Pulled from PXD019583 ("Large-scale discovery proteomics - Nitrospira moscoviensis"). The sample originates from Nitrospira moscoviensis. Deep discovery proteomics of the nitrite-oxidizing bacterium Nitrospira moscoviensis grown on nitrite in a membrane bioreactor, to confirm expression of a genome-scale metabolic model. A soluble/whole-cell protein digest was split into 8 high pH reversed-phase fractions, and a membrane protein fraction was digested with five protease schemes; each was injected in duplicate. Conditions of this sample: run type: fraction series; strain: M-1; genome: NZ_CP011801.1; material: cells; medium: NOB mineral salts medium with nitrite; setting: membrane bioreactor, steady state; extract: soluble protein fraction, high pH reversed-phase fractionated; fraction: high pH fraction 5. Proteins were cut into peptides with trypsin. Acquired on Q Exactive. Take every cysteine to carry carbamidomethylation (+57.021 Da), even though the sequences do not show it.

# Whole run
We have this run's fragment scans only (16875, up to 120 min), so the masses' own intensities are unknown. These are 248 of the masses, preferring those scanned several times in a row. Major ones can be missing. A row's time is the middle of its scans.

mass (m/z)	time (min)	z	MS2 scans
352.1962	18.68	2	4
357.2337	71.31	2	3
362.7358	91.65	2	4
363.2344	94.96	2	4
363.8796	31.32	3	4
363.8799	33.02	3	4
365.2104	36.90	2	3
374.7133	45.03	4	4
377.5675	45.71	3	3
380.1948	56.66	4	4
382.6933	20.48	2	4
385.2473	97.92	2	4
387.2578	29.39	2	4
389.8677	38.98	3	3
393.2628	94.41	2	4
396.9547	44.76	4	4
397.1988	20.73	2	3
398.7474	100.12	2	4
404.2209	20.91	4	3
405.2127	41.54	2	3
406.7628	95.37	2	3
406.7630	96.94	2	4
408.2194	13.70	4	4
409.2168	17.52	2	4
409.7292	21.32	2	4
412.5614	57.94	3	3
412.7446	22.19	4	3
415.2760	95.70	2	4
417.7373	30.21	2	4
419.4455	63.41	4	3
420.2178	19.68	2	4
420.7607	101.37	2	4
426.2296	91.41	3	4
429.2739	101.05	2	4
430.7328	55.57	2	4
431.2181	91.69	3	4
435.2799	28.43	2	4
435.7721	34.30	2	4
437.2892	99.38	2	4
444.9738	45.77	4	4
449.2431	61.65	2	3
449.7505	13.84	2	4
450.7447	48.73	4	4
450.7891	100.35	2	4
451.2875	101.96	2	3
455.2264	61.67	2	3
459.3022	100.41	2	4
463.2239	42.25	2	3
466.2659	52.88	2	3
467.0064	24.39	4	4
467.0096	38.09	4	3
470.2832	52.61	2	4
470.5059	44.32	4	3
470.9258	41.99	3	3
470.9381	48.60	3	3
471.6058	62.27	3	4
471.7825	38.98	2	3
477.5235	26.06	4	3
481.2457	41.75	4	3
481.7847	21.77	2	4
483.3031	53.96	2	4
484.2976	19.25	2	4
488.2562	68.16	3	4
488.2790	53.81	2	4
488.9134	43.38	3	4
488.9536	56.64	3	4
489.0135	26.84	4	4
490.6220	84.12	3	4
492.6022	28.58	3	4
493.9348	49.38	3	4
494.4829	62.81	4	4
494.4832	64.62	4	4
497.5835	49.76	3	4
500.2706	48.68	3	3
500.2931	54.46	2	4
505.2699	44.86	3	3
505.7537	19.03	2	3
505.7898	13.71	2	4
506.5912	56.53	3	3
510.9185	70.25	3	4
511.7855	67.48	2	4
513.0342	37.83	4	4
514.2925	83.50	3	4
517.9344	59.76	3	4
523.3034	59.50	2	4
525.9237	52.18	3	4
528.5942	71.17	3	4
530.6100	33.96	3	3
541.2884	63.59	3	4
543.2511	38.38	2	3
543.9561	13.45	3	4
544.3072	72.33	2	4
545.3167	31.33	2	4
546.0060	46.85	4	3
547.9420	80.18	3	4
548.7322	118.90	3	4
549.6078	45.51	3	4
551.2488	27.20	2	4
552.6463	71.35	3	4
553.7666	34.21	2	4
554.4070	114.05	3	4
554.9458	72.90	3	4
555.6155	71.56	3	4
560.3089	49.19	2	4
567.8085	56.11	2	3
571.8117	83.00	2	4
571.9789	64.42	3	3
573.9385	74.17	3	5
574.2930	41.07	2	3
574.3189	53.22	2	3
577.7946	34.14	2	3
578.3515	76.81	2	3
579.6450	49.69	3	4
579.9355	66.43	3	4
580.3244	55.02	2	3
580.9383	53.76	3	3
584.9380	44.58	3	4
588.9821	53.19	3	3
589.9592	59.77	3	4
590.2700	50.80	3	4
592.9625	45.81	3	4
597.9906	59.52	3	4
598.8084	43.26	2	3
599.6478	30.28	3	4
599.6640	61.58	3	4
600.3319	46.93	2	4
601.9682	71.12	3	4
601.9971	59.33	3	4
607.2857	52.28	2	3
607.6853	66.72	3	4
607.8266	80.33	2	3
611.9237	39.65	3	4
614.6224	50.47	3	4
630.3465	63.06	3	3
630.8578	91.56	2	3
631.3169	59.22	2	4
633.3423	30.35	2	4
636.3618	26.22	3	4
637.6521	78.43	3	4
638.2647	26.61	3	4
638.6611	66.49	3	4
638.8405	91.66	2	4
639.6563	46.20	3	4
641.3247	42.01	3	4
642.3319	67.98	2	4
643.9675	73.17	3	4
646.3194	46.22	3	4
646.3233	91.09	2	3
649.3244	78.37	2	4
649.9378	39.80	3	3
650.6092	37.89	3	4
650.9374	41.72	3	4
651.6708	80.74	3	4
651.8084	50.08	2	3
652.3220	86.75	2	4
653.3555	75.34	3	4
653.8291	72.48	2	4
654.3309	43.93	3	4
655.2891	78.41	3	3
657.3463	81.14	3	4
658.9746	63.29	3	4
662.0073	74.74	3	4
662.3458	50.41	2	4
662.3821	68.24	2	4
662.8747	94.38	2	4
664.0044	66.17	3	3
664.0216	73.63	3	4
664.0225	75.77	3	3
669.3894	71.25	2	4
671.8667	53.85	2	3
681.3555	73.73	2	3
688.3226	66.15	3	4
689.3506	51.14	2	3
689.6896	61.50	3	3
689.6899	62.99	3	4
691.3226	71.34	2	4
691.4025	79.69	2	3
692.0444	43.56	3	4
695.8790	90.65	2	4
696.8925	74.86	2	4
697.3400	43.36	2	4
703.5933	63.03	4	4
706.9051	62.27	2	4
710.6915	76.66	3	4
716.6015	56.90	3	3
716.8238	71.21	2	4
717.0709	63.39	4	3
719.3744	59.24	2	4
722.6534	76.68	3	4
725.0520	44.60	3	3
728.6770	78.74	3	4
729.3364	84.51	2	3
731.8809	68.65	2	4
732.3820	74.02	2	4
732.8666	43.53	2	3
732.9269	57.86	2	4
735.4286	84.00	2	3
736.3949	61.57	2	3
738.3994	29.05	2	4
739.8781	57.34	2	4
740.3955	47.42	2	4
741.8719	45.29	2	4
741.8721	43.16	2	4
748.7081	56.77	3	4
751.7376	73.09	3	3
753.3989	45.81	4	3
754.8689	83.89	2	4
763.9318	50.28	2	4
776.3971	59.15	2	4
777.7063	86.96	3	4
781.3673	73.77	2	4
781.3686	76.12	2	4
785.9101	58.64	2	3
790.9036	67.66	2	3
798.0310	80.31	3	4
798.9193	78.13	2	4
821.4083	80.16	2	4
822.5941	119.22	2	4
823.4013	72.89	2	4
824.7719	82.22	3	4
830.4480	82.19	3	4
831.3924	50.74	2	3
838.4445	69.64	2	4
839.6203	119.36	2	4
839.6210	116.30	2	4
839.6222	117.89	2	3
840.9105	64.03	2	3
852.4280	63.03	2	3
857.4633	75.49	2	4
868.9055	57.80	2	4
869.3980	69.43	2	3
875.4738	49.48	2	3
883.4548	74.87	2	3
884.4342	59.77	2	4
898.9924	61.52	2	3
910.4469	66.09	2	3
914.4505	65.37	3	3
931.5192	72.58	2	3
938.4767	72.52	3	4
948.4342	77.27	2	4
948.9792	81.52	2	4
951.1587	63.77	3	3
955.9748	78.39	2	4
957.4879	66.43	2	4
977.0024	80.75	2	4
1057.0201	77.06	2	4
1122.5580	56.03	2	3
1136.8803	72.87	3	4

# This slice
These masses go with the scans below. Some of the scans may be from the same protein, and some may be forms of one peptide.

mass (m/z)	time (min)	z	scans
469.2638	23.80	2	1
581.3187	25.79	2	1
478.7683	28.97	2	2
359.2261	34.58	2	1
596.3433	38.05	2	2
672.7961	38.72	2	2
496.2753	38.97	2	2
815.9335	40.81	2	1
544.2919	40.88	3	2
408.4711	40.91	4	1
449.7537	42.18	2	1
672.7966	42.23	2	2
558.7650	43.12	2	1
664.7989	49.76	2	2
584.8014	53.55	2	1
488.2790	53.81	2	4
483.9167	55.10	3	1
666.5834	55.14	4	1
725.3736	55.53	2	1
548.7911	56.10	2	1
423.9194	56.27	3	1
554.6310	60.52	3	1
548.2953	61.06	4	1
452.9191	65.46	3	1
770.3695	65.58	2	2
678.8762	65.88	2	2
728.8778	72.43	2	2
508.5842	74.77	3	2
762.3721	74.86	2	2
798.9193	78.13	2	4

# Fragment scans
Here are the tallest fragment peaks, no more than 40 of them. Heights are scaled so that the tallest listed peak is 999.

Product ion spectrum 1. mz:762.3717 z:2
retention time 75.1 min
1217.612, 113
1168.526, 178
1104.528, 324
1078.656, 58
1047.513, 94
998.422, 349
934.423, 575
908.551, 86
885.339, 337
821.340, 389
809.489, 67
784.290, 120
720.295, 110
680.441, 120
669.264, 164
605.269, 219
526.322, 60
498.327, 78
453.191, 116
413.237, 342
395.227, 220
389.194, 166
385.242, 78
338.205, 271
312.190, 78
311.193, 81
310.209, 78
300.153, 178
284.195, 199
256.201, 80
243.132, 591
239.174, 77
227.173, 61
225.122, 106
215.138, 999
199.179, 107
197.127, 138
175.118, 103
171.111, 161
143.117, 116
Explained peaks:
- y1, 175.118
- y3, 453.191
- y5, 669.264
- y6, 784.290
- y7, 885.339
- y8, 998.422
- y10, 1168.526
- b2, 243.132
- b4, 413.237
- b5, 526.322
- y3-CH4SO, 389.194
- y5-CH4SO, 605.269
- y6-CH4SO, 720.295
- y7-CH4SO, 821.340
- y8-CH4SO, 934.423
- y9-CH4SO, 1047.513
- y10-CH4SO, 1104.528
- y11-CH4SO, 1217.612
- b2-H2O, 225.122
- b3-H2O, 338.205
- b4-H2O, 395.227
- a2, 215.138
- a4, 385.242
- a5, 498.327
- int(IG-CO), 143.117
- int(IG), 171.111
- int(II-CO), 199.179
- int(II), 227.173
- int(IIG), 284.195
Proposed sequence: EIIGILTDTDM[+15.9949]MR
Certainty: 50%
Other contenders: EIIGILTDTDMM[+15.9949]R (50%)
Too few site-determining ions to place the modification firmly.
Source protein: CBS domain-containing protein (NITMOv2_1775, A0A0K2GB69)

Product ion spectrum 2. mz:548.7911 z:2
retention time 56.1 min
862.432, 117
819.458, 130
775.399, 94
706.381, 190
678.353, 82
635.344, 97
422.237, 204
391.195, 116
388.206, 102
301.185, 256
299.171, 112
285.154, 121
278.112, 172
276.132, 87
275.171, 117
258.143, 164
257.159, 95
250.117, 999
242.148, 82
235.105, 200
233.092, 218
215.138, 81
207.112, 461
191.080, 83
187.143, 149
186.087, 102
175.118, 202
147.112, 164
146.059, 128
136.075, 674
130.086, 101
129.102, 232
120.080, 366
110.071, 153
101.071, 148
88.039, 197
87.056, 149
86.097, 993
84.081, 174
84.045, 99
Explained peaks:
- y1, 147.112
- y2, 275.171
- y3, 422.237
- y5, 635.344
- y6, 706.381
- y7, 819.458
- b2, 278.112
- b3, 391.195
- y1-H2O, 129.102
- y1-NH3, 130.086
- y2-H2O, 257.159
- y2-NH3, 258.143
- a1, 87.056
- a2, 250.117
- int(AN), 186.087
- int(FQ), 276.132
- int(ANV), 285.154
- int(LAN), 299.171
- imm. Q-NH3, 84.045
- imm. K-NH3, 84.081
- imm. L/I, 86.097
- imm. Q, 101.071
- imm. F, 120.080
- imm. Y, 136.075
Proposed sequence: NYLANVFQK
Certainty: 99%
Source protein: Transcriptional regulatory protein DevR (DosR) (devR, A0A0K2G6X7)

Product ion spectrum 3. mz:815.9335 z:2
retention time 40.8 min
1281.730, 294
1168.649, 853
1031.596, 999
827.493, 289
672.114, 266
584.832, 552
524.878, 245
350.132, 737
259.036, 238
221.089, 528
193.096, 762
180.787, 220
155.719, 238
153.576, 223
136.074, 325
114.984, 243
Explained peaks:
- y7, 827.493
- y9, 1031.596
- y10, 1168.649
- y10^2+, 584.832
- y11, 1281.730
- b2, 221.089
- b3, 350.132
- a2, 193.096
- imm. Y, 136.074
Proposed sequence: GYEIHGFVRPISQK
Certainty: 90%
Source protein: GDP-mannose 4,6-dehydratase (MUR, A0A0K2GG12)

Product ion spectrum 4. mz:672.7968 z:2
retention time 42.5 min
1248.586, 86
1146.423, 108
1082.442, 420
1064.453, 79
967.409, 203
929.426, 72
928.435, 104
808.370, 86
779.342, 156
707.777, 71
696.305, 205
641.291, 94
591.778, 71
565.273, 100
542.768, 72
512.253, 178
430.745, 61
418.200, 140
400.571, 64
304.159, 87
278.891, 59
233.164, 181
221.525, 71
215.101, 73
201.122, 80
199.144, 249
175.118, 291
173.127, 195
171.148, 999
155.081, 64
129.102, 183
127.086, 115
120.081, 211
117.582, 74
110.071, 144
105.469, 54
Explained peaks:
- y1, 175.118
- y2, 304.159
- y3, 418.200
- y4, 565.273
- y5, 696.305
- b2, 199.144
- y6-CH4SO, 779.342
- a2, 171.148
- int(VD), 215.101
- imm. F, 120.081
Proposed sequence: VVDSTM[+15.9949]MFNER
Certainty: 95%
Source protein: Uncharacterized protein (NITMOv2_2235, A0A0K2GCG4)

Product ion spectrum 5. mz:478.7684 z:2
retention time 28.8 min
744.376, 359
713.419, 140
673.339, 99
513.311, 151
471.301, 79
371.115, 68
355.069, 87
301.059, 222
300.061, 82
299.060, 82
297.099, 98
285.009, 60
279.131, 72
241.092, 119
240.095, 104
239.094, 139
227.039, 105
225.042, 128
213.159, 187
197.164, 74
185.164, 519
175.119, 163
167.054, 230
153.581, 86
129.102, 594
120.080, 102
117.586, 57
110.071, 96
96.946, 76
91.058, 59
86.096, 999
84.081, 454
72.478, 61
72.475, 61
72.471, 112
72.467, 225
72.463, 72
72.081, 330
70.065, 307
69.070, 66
Explained peaks:
- y1, 175.119
- y5, 513.311
- y6, 673.339
- y7, 744.376
- b2, 213.159
- a2, 185.164
- imm. P, 70.065
- imm. V, 72.081
- imm. L/I, 86.096
Proposed sequence: IVACGPLAR
Certainty: 99%
Source protein: UDP-N-acetylmuramoyl-tripeptide--D-alanyl-D-alanine ligase (murF, A0A0K2G873)

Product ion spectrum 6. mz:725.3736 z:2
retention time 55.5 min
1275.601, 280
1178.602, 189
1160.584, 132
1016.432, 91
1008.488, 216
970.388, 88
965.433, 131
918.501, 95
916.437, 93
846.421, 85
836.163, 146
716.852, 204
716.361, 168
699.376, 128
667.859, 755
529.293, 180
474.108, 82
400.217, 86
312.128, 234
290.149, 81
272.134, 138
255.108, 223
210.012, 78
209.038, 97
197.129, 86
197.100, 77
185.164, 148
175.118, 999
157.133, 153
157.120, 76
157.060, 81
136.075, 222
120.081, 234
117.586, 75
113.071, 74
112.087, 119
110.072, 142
Explained peaks:
- y1, 175.118
- y2, 290.149
- y11, 1178.602
- y12^2+, 667.859
- b2, 272.134
- b7, 699.376
- b2-NH3, 255.108
- b3-NH3, 312.128
- parent-H2O^2+, 716.361
- parent-NH3^2+, 716.852
- imm. R-NH3, 112.087
- imm. F, 120.081
Proposed sequence: DRGIGSLFVTNDR
Certainty: 90%
Source protein: CBS domain-containing protein (NITMOv2_1775, A0A0K2GB69)

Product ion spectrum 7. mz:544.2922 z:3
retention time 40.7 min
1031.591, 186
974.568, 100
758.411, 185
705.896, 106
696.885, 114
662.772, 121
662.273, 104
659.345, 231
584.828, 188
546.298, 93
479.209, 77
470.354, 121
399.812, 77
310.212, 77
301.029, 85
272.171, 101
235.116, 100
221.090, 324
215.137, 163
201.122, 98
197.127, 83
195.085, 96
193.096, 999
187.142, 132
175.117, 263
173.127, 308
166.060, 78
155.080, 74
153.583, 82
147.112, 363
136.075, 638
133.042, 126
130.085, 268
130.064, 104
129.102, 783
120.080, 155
Same neutral mass as scan 3, in a different charge state and at about the same time. Recurring here: that scan's b2, y9 and y10^2+.
Explained peaks:
- y1, 147.112
- y8, 974.568
- y9, 1031.591
- y10^2+, 584.828
- y12^2+, 705.896
- b2, 221.090
- y1-H2O, 129.102
- y1-NH3, 130.085
- y12-H2O^2+, 696.885
- a2, 193.096
- int(IS-CO), 173.127
- int(HG), 195.085
- int(IS), 201.122
- imm. F, 120.080
- imm. Y, 136.075
Proposed sequence: GYEIHGFVRPISQK
Certainty: 90%
Source protein: GDP-mannose 4,6-dehydratase (MUR, A0A0K2GG12)

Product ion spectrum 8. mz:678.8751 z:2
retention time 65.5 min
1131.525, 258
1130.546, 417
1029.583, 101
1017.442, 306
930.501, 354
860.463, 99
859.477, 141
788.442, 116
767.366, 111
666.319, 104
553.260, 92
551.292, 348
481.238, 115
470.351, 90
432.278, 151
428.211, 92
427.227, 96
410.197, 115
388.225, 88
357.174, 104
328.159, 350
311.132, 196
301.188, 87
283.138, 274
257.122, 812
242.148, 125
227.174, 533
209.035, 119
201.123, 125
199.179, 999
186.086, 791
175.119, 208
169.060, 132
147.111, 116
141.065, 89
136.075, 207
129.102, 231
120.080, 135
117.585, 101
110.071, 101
Explained peaks:
- y1, 147.111
- y4, 432.278
- y7, 788.442
- y8, 859.477
- y10, 1029.583
- b2, 186.086
- b3, 257.122
- b4, 328.159
- b5, 427.227
- y1-H2O, 129.102
- y3-H2O, 301.188
- b2-NH3, 169.060
- b4-NH3, 311.132
- b5-NH3, 410.197
- b6-NH3, 481.238
- b7-H2O, 551.292
- int(AAV), 242.148
- int(LNE), 357.174
- int(ALNE), 428.211
Proposed sequence: ANAAVAALNELATK
Certainty: 99%
Source protein: Putative ABC transporter, periplasmic substrate-binding protein, MCE domain-containing (NITMOv2_1751, A0A0K2GB24)

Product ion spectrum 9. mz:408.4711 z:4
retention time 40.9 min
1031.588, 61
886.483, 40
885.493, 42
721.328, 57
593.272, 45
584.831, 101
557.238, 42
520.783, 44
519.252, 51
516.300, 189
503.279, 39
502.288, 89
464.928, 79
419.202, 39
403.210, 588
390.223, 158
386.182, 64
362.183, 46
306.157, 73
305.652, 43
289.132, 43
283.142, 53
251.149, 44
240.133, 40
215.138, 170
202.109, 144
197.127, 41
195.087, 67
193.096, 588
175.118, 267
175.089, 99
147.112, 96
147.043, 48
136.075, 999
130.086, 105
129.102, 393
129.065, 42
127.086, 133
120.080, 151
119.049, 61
Same neutral mass as scan 7, in a different charge state and at about the same time. Shared peaks include that scan's y1, y9 and y10^2+.
Explained peaks:
- y1, 147.112
- y9, 1031.588
- y9^2+, 516.300
- y10^2+, 584.831
- y10^3+, 390.223
- y1-H2O, 129.102
- y1-NH3, 130.086
- a2, 193.096
- int(HG), 195.087
- int(IH), 251.149
- imm. F, 120.080
- imm. Y, 136.075
Proposed sequence: GYEIHGFVRPISQK
Certainty: 60%
Source protein: GDP-mannose 4,6-dehydratase (MUR, A0A0K2GG12), if the peptide is right

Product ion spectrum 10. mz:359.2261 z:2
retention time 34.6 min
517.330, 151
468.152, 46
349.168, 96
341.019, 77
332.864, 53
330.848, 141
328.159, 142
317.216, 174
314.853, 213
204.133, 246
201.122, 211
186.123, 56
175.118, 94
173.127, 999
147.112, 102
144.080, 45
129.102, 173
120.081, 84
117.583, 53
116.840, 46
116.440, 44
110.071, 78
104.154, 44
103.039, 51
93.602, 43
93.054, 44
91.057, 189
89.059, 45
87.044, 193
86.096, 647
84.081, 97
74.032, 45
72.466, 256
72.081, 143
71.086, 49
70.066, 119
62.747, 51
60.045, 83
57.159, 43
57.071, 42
Explained peaks:
- y1, 147.112
- y2, 204.133
- y3, 317.216
- y5, 517.330
- b2, 201.122
- y1-H2O, 129.102
- y2-H2O, 186.123
- a1, 60.045
- a2, 173.127
- imm. K-NH3, 84.081
- imm. L/I, 86.096
Proposed sequence: SLSLLGK
Certainty: 60%
Source protein: Putative ABC transporter, periplasmic substrate-binding protein, MCE domain-containing (NITMOv2_1751, A0A0K2GB24), if the peptide is right

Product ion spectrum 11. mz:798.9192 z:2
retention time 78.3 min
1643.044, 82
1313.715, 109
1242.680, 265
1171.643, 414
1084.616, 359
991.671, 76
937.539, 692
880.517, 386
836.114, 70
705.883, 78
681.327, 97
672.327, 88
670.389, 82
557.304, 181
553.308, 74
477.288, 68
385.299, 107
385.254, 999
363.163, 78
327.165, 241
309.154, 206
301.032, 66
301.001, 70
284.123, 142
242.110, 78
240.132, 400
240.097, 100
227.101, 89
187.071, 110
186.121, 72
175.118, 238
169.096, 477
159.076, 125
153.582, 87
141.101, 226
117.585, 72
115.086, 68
Explained peaks:
- y1, 175.118
- y3, 385.254
- y5, 557.304
- y6, 670.389
- y8, 880.517
- y9, 937.539
- y10, 1084.616
- y11, 1171.643
- y12, 1242.680
- y13, 1313.715
- y14^2+, 705.883
- b2, 187.071
- b3, 284.123
- a2, 159.076
- int(PA-CO), 141.101
- int(PA), 169.096
- int(EP), 227.101
- int(PAA), 240.132
- int(PAAS), 327.165
- int(ASFG), 363.163
Proposed sequence: GEPAASFGPLIGDPIR
Certainty: 99%
Source protein: Adenosyl-chloride synthase (NITMOv2_3319, A0A0K2GGF8)

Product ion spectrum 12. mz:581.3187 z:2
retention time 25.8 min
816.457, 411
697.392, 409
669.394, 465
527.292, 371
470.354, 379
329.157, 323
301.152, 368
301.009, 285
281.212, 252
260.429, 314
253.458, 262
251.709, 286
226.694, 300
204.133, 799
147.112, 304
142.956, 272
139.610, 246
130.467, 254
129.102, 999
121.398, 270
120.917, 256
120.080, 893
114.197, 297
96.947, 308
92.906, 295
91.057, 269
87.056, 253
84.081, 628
Explained peaks:
- y1, 147.112
- y2, 204.133
- b3, 329.157
- b5, 527.292
- b7, 697.392
- y1-H2O, 129.102
- y3-NH3, 301.152
- y8-NH3, 816.457
- imm. K-NH3, 84.081
- imm. N, 87.056
- imm. F, 120.080
Proposed sequence: RGDVVVAFNGK
Certainty: 99%
Source protein: Putative periplasmic serine endoprotease DegP-like (htrA, A0A0K2GGK4)

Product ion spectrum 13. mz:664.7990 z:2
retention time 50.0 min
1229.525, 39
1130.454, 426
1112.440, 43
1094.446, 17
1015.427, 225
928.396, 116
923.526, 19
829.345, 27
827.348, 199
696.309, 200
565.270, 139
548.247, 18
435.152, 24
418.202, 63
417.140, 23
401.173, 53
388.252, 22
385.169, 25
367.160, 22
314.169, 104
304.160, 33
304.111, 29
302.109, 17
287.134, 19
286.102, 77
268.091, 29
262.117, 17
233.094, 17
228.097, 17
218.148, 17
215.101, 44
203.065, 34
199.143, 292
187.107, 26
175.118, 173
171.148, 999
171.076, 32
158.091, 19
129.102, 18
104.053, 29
Against scan 4, the neutral mass is about 16.00 Da lighter. Recurring here: that scan's b2, y1, y2, y3, y4 and y5.
Explained peaks:
- y1, 175.118
- y2, 304.160
- y3, 418.202
- y4, 565.270
- y5, 696.309
- y6, 827.348
- y7, 928.396
- y8, 1015.427
- y9, 1130.454
- y10, 1229.525
- b2, 199.143
- b3, 314.169
- y1-NH3, 158.091
- y2-NH3, 287.134
- y3-NH3, 401.173
- y4-NH3, 548.247
- y9-H2O, 1112.440
- a2, 171.148
- int(VD-CO), 187.107
- int(DS), 203.065
- int(VD), 215.101
- int(TM), 233.094
- int(FN), 262.117
- int(DST-H2O), 286.102
- int(DST), 304.111
- int(DSTM), 435.152
- imm. M, 104.053
Proposed sequence: VVDSTMMFNER
Certainty: 99%
Source protein: Uncharacterized protein (NITMOv2_2235, A0A0K2GCG4)

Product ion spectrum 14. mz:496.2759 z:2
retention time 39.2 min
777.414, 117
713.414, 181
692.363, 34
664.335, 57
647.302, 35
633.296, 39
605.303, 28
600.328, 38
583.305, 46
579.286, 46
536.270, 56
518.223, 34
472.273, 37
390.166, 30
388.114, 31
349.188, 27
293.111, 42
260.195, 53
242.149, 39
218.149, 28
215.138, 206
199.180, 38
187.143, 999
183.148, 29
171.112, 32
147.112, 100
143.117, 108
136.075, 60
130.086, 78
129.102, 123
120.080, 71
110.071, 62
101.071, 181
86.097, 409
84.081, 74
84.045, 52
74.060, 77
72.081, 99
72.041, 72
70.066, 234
Explained peaks:
- y1, 147.112
- y2, 260.195
- y4, 536.270
- y5, 664.335
- y6, 777.414
- b2, 215.138
- y1-H2O, 129.102
- y1-NH3, 130.086
- y4-CH4SO, 472.273
- y5-CH4SO, 600.328
- y5-NH3, 647.302
- y6-CH4SO, 713.414
- a1, 74.060
- a2, 187.143
- int(LQ), 242.149
- int(M[+15.9949]EL), 390.166
- int(LQM[+15.9949]E), 518.223
- imm. E-H2O, 84.045
- imm. K-NH3, 84.081
- imm. L/I, 86.097
- imm. Q, 101.071
Proposed sequence: TLLQM[+15.9949]ELK
Certainty: 99%
Source protein: Uncharacterized protein (NITMOv2_2235, A0A0K2GCG4)

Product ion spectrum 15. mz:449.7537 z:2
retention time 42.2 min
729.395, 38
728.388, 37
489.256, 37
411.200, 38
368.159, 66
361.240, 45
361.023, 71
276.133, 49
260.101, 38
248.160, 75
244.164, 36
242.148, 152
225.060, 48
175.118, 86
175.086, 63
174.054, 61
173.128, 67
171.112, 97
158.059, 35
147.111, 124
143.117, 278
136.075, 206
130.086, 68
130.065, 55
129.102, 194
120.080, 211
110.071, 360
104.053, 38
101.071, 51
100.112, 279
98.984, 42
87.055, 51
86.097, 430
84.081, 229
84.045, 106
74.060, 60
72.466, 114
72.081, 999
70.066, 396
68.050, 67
Explained peaks:
- y1, 147.111
- y2, 248.160
- y3, 361.240
- y6, 728.388
- b2, 171.112
- y1-H2O, 129.102
- y1-NH3, 130.086
- a2, 143.117
- int(AGF), 276.133
- int(GFY), 368.159
- imm. V, 72.081
- imm. T, 74.060
- imm. K-NH3, 84.081
- imm. L/I, 86.097
- imm. F, 120.080
- imm. Y, 136.075
Proposed sequence: VAGFYLTK
Certainty: 98%
Source protein: GDP-mannose 4,6-dehydratase (MUR, A0A0K2GG12)

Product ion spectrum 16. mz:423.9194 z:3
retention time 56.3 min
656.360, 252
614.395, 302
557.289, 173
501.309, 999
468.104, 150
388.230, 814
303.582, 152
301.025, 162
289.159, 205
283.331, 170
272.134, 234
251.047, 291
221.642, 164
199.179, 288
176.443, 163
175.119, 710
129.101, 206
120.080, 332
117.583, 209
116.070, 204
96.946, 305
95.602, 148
Explained peaks:
- y1, 175.119
- y2, 289.159
- y3, 388.230
- y4, 501.309
- y5, 614.395
- b5, 557.289
- b6, 656.360
- y2-NH3, 272.134
Proposed sequence: KDELAVLLVNR
Certainty: 99%
Source protein: Putative periplasmic serine endoprotease DegP-like (htrA, A0A0K2GGK4)

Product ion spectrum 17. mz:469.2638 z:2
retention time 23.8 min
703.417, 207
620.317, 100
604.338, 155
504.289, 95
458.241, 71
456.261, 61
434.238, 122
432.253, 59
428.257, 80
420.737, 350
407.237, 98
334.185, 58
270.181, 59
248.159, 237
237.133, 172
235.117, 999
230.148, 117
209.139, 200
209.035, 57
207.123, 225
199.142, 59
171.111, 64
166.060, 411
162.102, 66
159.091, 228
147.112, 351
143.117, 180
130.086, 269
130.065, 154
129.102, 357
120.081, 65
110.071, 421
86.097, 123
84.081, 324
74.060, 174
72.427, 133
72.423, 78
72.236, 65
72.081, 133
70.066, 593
Explained peaks:
- y1, 147.112
- y2, 248.159
- y3, 434.238
- y5, 604.338
- y7^2+, 420.737
- b2, 235.117
- b3, 334.185
- b5, 504.289
- y1-H2O, 129.102
- y1-NH3, 130.086
- y2-H2O, 230.148
- a2, 207.123
- int(VA-CO), 143.117
- int(VA), 171.111
- int(VV), 199.142
- int(HV-CO), 209.139
- int(HV), 237.133
- int(VVA), 270.181
- int(HVVA), 407.237
- int(VVAW), 456.261
- imm. P, 70.066
- imm. V, 72.081
- imm. T, 74.060
- imm. K-NH3, 84.081
- imm. H, 110.071
- imm. W, 159.091
Proposed sequence: PHVVAWTK
Certainty: 99%
Source protein: Uncharacterized protein (NITMOv2_2235, A0A0K2GCG4)

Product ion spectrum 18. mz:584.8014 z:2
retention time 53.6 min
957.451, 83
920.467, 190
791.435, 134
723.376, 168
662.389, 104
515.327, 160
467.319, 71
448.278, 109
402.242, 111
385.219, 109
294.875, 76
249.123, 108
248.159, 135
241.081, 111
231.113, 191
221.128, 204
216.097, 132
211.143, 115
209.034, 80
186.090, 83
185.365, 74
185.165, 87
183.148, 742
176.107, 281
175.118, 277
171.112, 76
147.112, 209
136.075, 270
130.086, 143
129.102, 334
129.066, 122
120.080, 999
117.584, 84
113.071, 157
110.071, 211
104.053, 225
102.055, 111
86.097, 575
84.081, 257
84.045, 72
Explained peaks:
- y1, 175.118
- y3, 402.242
- y4, 515.327
- y5, 662.389
- y6, 791.435
- y7, 920.467
- b2, 249.123
- y3-NH3, 385.219
- b2-H2O, 231.113
- a2, 221.128
- imm. E-H2O, 84.045
- imm. L/I, 86.097
- imm. E, 102.055
- imm. F, 120.080
Proposed sequence: FTEEFIVQR
Certainty: 99%
Source protein: Type III restriction protein res subunit (NITMOv2_1883, A0A0K2GBH7)

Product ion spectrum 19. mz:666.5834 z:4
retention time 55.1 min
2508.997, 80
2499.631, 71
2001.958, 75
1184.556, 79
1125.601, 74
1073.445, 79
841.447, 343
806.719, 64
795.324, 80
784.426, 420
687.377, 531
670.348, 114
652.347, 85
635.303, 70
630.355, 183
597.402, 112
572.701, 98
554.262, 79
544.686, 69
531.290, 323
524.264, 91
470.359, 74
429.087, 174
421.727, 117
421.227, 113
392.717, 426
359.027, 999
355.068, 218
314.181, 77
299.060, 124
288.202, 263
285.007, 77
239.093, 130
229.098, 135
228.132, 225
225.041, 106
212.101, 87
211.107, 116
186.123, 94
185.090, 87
Explained peaks:
- y2, 288.202
- y4, 531.290
- y5, 630.355
- y6, 687.377
- y7, 784.426
- y7^2+, 392.717
- y8, 841.447
- y8^2+, 421.227
- b2, 228.132
- b6, 670.348
- b2-NH3, 211.107
- int(PS), 185.090
- int(GK), 186.123
- int(GPG), 212.101
- int(PM), 229.098
- int(QGK), 314.181
- y8^2+ isotope, 421.727
Proposed sequence: VQQGKEPDDWKPMPSVGPGVNEIR
Certainty: 90%
Source protein: Phage-related protein (NITMOv2_4365, A0A0K2GIH4)

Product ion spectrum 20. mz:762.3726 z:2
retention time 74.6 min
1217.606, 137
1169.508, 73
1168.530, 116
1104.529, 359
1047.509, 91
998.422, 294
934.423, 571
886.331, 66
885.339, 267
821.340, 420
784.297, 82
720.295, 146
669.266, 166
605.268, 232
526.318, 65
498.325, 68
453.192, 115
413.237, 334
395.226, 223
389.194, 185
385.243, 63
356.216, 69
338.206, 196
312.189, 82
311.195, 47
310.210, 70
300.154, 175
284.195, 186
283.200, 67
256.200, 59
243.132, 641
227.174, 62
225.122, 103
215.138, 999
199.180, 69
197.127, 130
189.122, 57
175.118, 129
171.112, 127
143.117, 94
Explained peaks:
- y1, 175.118
- y3, 453.192
- y5, 669.266
- y6, 784.297
- y7, 885.339
- y8, 998.422
- y10, 1168.530
- b2, 243.132
- b3, 356.216
- b4, 413.237
- b5, 526.318
- y3-CH4SO, 389.194
- y5-CH4SO, 605.268
- y6-CH4SO, 720.295
- y7-CH4SO, 821.340
- y8-CH4SO, 934.423
- y9-CH4SO, 1047.509
- y10-CH4SO, 1104.529
- y11-CH4SO, 1217.606
- b2-H2O, 225.122
- b3-H2O, 338.206
- b4-H2O, 395.226
- a2, 215.138
- a4, 385.243
- a5, 498.325
- int(IG-CO), 143.117
- int(IG), 171.112
- int(II-CO), 199.180
- int(II), 227.174
- int(IIG), 284.195
Proposed sequence: EIIGILTDTDM[+15.9949]MR
Certainty: 50%
Other contenders: EIIGILTDTDMM[+15.9949]R (50%)
Too few site-determining ions to place the modification firmly.
Source protein: CBS domain-containing protein (NITMOv2_1775, A0A0K2GB69)

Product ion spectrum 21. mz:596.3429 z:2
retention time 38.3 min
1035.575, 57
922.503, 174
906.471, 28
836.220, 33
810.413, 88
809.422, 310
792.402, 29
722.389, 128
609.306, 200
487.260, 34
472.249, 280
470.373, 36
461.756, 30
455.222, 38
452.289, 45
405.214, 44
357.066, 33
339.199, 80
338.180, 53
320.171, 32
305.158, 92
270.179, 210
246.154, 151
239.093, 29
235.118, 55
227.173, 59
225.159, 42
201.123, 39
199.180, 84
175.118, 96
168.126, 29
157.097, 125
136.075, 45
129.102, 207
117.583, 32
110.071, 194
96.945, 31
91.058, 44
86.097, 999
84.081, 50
Explained peaks:
- y1, 175.118
- y2, 246.154
- y4, 472.249
- y5, 609.306
- y5^2+, 305.158
- y6, 722.389
- y7, 809.422
- y7^2+, 405.214
- y8, 922.503
- y8^2+, 461.756
- b2, 157.097
- b3, 270.179
- y4-NH3, 455.222
- y7-NH3, 792.402
- a2, 129.102
- int(IL-CO), 199.180
- int(LS), 201.123
- int(IL), 227.173
- int(HP), 235.118
- int(SIH-H2O), 320.171
- int(SIH), 338.180
- imm. L/I, 86.097
- imm. H, 110.071
Proposed sequence: GVILSIHPEAR
Certainty: 99%
Source protein: Adenosyl-chloride synthase (NITMOv2_3319, A0A0K2GGF8)

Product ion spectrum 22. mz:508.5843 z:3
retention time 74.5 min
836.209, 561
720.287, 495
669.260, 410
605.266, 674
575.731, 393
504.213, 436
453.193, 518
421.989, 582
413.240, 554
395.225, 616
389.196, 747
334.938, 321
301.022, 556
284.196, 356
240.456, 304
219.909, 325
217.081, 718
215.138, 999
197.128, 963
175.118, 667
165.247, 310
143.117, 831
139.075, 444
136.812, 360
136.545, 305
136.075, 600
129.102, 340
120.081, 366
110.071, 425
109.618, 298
Explained peaks:
- y1, 175.118
- y3, 453.193
- y5, 669.260
- b4, 413.240
- y3-CH4SO, 389.196
- b4-H2O, 395.225
- a2, 215.138
- int(IIG), 284.196
Proposed sequence: EIIGILTDTDMM[+15.9949]R
Certainty: 45%
Other contenders: EIIGILTDTDM[+15.9949]MR (45%)
Too few site-determining ions to place the modification firmly.
Source protein: CBS domain-containing protein (NITMOv2_1775, A0A0K2GB69)

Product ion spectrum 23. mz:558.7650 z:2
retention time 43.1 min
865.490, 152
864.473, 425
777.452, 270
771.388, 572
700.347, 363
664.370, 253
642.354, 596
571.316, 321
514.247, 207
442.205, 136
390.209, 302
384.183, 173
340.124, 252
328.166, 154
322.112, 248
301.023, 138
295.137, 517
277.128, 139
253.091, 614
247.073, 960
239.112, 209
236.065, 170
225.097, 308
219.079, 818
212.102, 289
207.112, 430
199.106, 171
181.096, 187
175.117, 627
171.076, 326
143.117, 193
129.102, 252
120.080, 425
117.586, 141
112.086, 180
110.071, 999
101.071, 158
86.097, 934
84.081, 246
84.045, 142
Explained peaks:
- y1, 175.117
- y4, 514.247
- y6, 700.347
- y7, 771.388
- b2, 247.073
- a2, 219.079
- imm. H, 110.071
- imm. R-NH3, 112.086
Proposed sequence: DMVASVMAHR
Certainty: 99%
Source protein: UDP-N-acetylmuramoyl-tripeptide--D-alanyl-D-alanine ligase (murF, A0A0K2G873)

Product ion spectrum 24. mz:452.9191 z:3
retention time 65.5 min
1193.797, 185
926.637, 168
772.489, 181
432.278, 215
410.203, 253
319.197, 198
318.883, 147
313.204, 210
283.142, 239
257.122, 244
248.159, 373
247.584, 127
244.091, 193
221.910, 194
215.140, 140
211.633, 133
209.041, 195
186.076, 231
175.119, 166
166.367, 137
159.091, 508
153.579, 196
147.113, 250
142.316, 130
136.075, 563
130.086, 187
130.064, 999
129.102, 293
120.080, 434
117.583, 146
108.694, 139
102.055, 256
Same neutral mass as scan 8, at another charge and at about the same time. The peaks in common include that scan's b3, y1 and y4.
Explained peaks:
- y1, 147.113
- y2, 248.159
- y3, 319.197
- y4, 432.278
- b3, 257.122
- y1-H2O, 129.102
- y1-NH3, 130.086
- b5-NH3, 410.203
- imm. E, 102.055
Proposed sequence: ANAAVAALNELATK
Certainty: 90%
Source protein: Putative ABC transporter, periplasmic substrate-binding protein, MCE domain-containing (NITMOv2_1751, A0A0K2GB24)

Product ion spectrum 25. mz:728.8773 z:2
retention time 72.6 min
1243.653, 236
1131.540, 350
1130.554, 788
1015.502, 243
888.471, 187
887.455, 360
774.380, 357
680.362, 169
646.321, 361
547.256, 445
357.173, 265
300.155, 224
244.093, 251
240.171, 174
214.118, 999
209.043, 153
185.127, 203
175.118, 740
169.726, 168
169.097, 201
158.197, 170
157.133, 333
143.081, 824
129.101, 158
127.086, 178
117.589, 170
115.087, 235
Explained peaks:
- y1, 175.118
- y4, 547.256
- y5, 646.321
- y6, 774.380
- y7, 887.455
- y9, 1130.554
- y10, 1243.653
- b2, 143.081
- b3, 214.118
- a2, 115.087
- int(AI-CO), 157.133
- int(AI), 185.127
- int(DQ), 244.093
- int(AID), 300.155
- int(IDQ), 357.173
Proposed sequence: AAAIDQLQVWADR
Certainty: 99%
Source protein: Signal recognition particle receptor FtsY (ftsY, A0A0K2GIP2)

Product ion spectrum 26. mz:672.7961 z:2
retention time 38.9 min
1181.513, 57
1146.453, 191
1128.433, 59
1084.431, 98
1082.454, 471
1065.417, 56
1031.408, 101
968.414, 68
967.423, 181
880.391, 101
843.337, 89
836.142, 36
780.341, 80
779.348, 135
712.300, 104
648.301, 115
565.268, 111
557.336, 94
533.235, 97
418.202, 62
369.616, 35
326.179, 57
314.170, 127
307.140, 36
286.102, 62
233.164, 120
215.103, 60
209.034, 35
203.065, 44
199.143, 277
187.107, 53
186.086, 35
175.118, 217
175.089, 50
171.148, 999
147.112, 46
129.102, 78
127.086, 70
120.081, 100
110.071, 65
The same precursor as scan 4, but 4 min earlier. A modification may sit on another residue here, which would move the fragments between the two sites. The peaks in common include that scan's b2, y1, y3 and y4.
Explained peaks:
- y1, 175.118
- y3, 418.202
- y4, 565.268
- y5, 712.300
- y6, 843.337
- y8, 1031.408
- y9, 1146.453
- b2, 199.143
- b3, 314.170
- y5-CH4SO, 648.301
- y6-CH4SO, 779.348
- y7-CH4SO, 880.391
- y8-CH4SO, 967.423
- y9-CH4SO, 1082.454
- y9-H2O, 1128.433
- y10-CH4SO, 1181.513
- a2, 171.148
- int(VD-CO), 187.107
- int(DS), 203.065
- int(VD), 215.103
- imm. F, 120.081
Proposed sequence: VVDSTMM[+15.9949]FNER
Certainty: 90%
Other contenders: VVDSTM[+15.9949]MFNER (5%)
Too few site-determining ions to place the modification firmly.
Source protein: Uncharacterized protein (NITMOv2_2235, A0A0K2GCG4)

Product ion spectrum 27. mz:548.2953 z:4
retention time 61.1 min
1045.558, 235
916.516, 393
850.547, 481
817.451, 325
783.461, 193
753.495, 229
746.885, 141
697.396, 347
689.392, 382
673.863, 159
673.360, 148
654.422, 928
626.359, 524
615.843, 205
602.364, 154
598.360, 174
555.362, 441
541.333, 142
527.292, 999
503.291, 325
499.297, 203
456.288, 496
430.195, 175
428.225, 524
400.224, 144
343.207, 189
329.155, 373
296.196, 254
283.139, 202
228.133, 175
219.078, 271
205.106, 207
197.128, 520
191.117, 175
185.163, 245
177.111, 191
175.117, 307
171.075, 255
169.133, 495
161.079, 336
Explained peaks:
- y1, 175.117
- y4, 503.291
- y5, 602.364
- y6, 689.392
- y7, 817.451
- y8, 916.516
- y9, 1045.558
- y11^2+, 615.843
- y12^2+, 673.360
- y13^2+, 746.885
- b3, 329.155
- b4, 428.225
- b5, 527.292
- b6, 626.359
- b7, 697.396
- y7-H2O^2+, 400.224
- a5, 499.297
- a6, 598.360
- int(VQ), 228.133
- y12^2+ isotope, 673.863
Proposed sequence: RGDVVVAFN[+0.9840]GKEVQSVSQLR as its M+1 isotope
Certainty: 90%
Source protein: Putative periplasmic serine endoprotease DegP-like (htrA, A0A0K2GGK4)

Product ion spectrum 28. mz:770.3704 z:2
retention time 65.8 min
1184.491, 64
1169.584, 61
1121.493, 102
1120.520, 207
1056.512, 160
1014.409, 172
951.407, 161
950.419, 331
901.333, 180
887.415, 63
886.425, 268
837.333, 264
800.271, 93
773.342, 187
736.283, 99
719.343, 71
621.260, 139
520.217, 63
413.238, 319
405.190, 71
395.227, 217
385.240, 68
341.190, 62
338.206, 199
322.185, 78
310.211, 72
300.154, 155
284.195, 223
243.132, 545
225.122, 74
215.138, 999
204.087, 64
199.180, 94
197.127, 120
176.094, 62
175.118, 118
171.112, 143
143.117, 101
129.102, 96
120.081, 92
Explained peaks:
- y1, 175.118
- y7, 901.333
- y8, 1014.409
- b2, 243.132
- b4, 413.238
- y3-CH4SO, 405.190
- y4-CH4SO, 520.217
- y5-CH4SO, 621.260
- y6-CH4SO, 736.283
- y7-CH4SO, 837.333
- y8-CH4SO, 950.419
- y10-CH4SO, 1120.520
- b2-H2O, 225.122
- b3-H2O, 338.206
- b4-H2O, 395.227
- a2, 215.138
- a4, 385.240
- int(IG-CO), 143.117
- int(IG), 171.112
- int(IIG), 284.195
Proposed sequence: EIIGILTDTDM[+15.9949]M[+15.9949]R
Certainty: 90%
Source protein: CBS domain-containing protein (NITMOv2_1775, A0A0K2GB69)

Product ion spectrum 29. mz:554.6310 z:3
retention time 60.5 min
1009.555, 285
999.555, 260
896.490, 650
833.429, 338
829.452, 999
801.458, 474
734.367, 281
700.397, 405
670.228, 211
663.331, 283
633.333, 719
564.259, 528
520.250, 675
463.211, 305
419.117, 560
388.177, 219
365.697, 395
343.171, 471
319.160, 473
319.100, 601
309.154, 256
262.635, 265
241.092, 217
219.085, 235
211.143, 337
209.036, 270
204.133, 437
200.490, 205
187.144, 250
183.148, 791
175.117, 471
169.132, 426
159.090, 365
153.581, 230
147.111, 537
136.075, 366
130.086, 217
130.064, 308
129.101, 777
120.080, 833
Explained peaks:
- y1, 147.111
- y2, 204.133
- y3, 319.160
- y5, 463.211
- y6, 564.259
- y7, 663.331
- y8, 734.367
- y9, 833.429
- b4, 520.250
- b5, 633.333
- b6^2+, 365.697
- b7, 829.452
- b9, 999.555
- y1-H2O, 129.101
- y1-NH3, 130.086
- y4-H2O, 388.177
- a7, 801.458
- int(IP-CO), 183.148
- int(IP), 211.143
- imm. F, 120.080
Proposed sequence: SRFEIPVVAVTGSN[+0.9840]GK
Certainty: 98%
Source protein: UDP-N-acetylmuramoyl-tripeptide--D-alanyl-D-alanine ligase (murF, A0A0K2G873)

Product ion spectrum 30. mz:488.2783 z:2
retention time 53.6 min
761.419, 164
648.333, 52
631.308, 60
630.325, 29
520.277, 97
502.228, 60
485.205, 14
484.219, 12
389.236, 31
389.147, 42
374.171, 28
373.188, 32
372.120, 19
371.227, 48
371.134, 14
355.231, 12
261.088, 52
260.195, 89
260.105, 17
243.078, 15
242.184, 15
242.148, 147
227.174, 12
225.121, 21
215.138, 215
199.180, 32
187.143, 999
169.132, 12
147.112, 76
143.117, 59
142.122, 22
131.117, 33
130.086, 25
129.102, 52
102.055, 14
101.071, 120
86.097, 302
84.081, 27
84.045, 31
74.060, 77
Relative to scan 14, this peptide measures about 16.00 Da lighter. Recurring here: that scan's b2, y1 and y2. Shifted by that mass: scan 14's y4 to 520.277, y5 to 648.333, y6 to 761.419.
Explained peaks:
- y1, 147.112
- y2, 260.195
- y3, 389.236
- y4, 520.277
- y5, 648.333
- y6, 761.419
- b2, 215.138
- y1-H2O, 129.102
- y1-NH3, 130.086
- y2-H2O, 242.184
- y3-H2O, 371.227
- y5-H2O, 630.325
- y5-NH3, 631.308
- a1, 74.060
- a2, 187.143
- int(LL-CO), 199.180
- int(LL), 227.174
- int(LQ), 242.148
- int(ME-H2O), 243.078
- int(QM), 260.105
- int(ME), 261.088
- int(LLQ), 355.231
- int(QME-H2O), 371.134
- int(LQM), 373.188
- int(MEL), 374.171
- int(QME), 389.147
- int(LQME), 502.228
- imm. E-H2O, 84.045
- imm. K-NH3, 84.081
- imm. L/I, 86.097
- imm. Q, 101.071
- imm. E, 102.055
Proposed sequence: TLLQMELK
Certainty: 99%
Source protein: Uncharacterized protein (NITMOv2_2235, A0A0K2GCG4)

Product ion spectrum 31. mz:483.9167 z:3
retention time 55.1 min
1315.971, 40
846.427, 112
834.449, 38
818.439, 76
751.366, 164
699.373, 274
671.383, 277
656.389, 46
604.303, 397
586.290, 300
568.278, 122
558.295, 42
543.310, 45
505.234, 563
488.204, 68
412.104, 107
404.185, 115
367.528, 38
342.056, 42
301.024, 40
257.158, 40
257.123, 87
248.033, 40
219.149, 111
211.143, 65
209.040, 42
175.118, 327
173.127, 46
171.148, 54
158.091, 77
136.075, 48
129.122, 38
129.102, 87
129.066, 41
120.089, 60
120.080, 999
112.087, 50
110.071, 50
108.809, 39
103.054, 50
Explained peaks:
- y1, 175.118
- y3, 404.185
- y4, 505.234
- y5, 604.303
- y6, 751.366
- b6, 586.290
- b7, 699.373
- y1-NH3, 158.091
- y4-NH3, 488.204
- b6-H2O, 568.278
- a6, 558.295
- a7, 671.383
- imm. R-NH3, 112.087
- imm. F, 120.080
Proposed sequence: DRGIGSLFVTNDR
Certainty: 99%
Source protein: CBS domain-containing protein (NITMOv2_1775, A0A0K2GB69)

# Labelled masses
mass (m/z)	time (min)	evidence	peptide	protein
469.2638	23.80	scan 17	PHVVAWTK	Uncharacterized protein (A0A0K2GCG4)
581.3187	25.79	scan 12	RGDVVVAFNGK	htrA
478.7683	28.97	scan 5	IVACGPLAR	murF
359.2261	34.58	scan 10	SLSLLGK (uncertain)	Putative ABC transporter, periplasmic substrate-binding protein, MCE domain-containing (A0A0K2GB24), if the peptide is right
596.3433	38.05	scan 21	GVILSIHPEAR	Adenosyl-chloride synthase (A0A0K2GGF8)
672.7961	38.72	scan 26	VVDSTMM[+15.9949]FNER (site uncertain)	Uncharacterized protein (A0A0K2GCG4)
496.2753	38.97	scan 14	TLLQM[+15.9949]ELK	Uncharacterized protein (A0A0K2GCG4)
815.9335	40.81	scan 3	GYEIHGFVRPISQK	MUR
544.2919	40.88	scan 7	GYEIHGFVRPISQK	MUR
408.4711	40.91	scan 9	GYEIHGFVRPISQK (uncertain)	MUR, if the peptide is right
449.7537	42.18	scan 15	VAGFYLTK	MUR
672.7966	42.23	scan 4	VVDSTM[+15.9949]MFNER	Uncharacterized protein (A0A0K2GCG4)
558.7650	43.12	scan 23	DMVASVMAHR	murF
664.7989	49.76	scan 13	VVDSTMMFNER	Uncharacterized protein (A0A0K2GCG4)
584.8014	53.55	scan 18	FTEEFIVQR	Type III restriction protein res subunit (A0A0K2GBH7)
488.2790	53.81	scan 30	TLLQMELK	Uncharacterized protein (A0A0K2GCG4)
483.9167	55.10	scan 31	DRGIGSLFVTNDR	CBS domain-containing protein (A0A0K2GB69)
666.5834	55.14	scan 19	VQQGKEPDDWKPMPSVGPGVNEIR	Phage-related protein (A0A0K2GIH4)
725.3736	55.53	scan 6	DRGIGSLFVTNDR	CBS domain-containing protein (A0A0K2GB69)
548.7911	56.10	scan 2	NYLANVFQK	devR
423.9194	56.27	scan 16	KDELAVLLVNR	htrA
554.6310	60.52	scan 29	SRFEIPVVAVTGSN[+0.9840]GK	murF
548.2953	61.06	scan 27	RGDVVVAFN[+0.9840]GKEVQSVSQLR as its M+1 isotope	htrA
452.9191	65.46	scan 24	ANAAVAALNELATK	Putative ABC transporter, periplasmic substrate-binding protein, MCE domain-containing (A0A0K2GB24)
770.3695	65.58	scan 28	EIIGILTDTDM[+15.9949]M[+15.9949]R	CBS domain-containing protein (A0A0K2GB69)
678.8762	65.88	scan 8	ANAAVAALNELATK	Putative ABC transporter, periplasmic substrate-binding protein, MCE domain-containing (A0A0K2GB24)
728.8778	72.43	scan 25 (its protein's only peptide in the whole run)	AAAIDQLQVWADR	ftsY (rests on one peptide)
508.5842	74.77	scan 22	EIIGILTDTDMM[+15.9949]R (site uncertain)	CBS domain-containing protein (A0A0K2GB69)
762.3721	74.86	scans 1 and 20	EIIGILTDTDM[+15.9949]MR (site uncertain)	CBS domain-containing protein (A0A0K2GB69)
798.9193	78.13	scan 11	GEPAASFGPLIGDPIR	Adenosyl-chloride synthase (A0A0K2GGF8)

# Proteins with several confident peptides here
- Scans 1, 6, 20, 22, 28 and 31: 2 peptides of CBS domain-containing protein (NITMOv2_1775, A0A0K2GB69). These scans cover residues 32-57 of its 130 residues.
- Scans 3, 7 and 15: 2 peptides of GDP-mannose 4,6-dehydratase (MUR, A0A0K2GG12). These scans cover residues 29-42 and 163-170 of its 342 residues. Scan 9 may belong here too.
- Scans 4, 13, 14, 17, 26 and 30: 3 peptides of Uncharacterized protein (NITMOv2_2235, A0A0K2GCG4). These scans cover residues 53-63, 85-92 and 94-101 of its 141 residues.
- Scans 5, 23 and 29: 3 peptides of UDP-N-acetylmuramoyl-tripeptide--D-alanyl-D-alanine ligase (murF, A0A0K2G873). These scans cover residues 114-129, 134-143 and 407-415 of its 481 residues.
- Scans 11 and 21: 2 peptides of Adenosyl-chloride synthase (NITMOv2_3319, A0A0K2GGF8). These scans cover residues 26-36 and 146-161 of its 266 residues.
- Scans 12, 16 and 27: 3 peptides of Putative periplasmic serine endoprotease DegP-like (htrA, A0A0K2GGK4). These scans cover residues 333-352 and 482-492 of its 504 residues.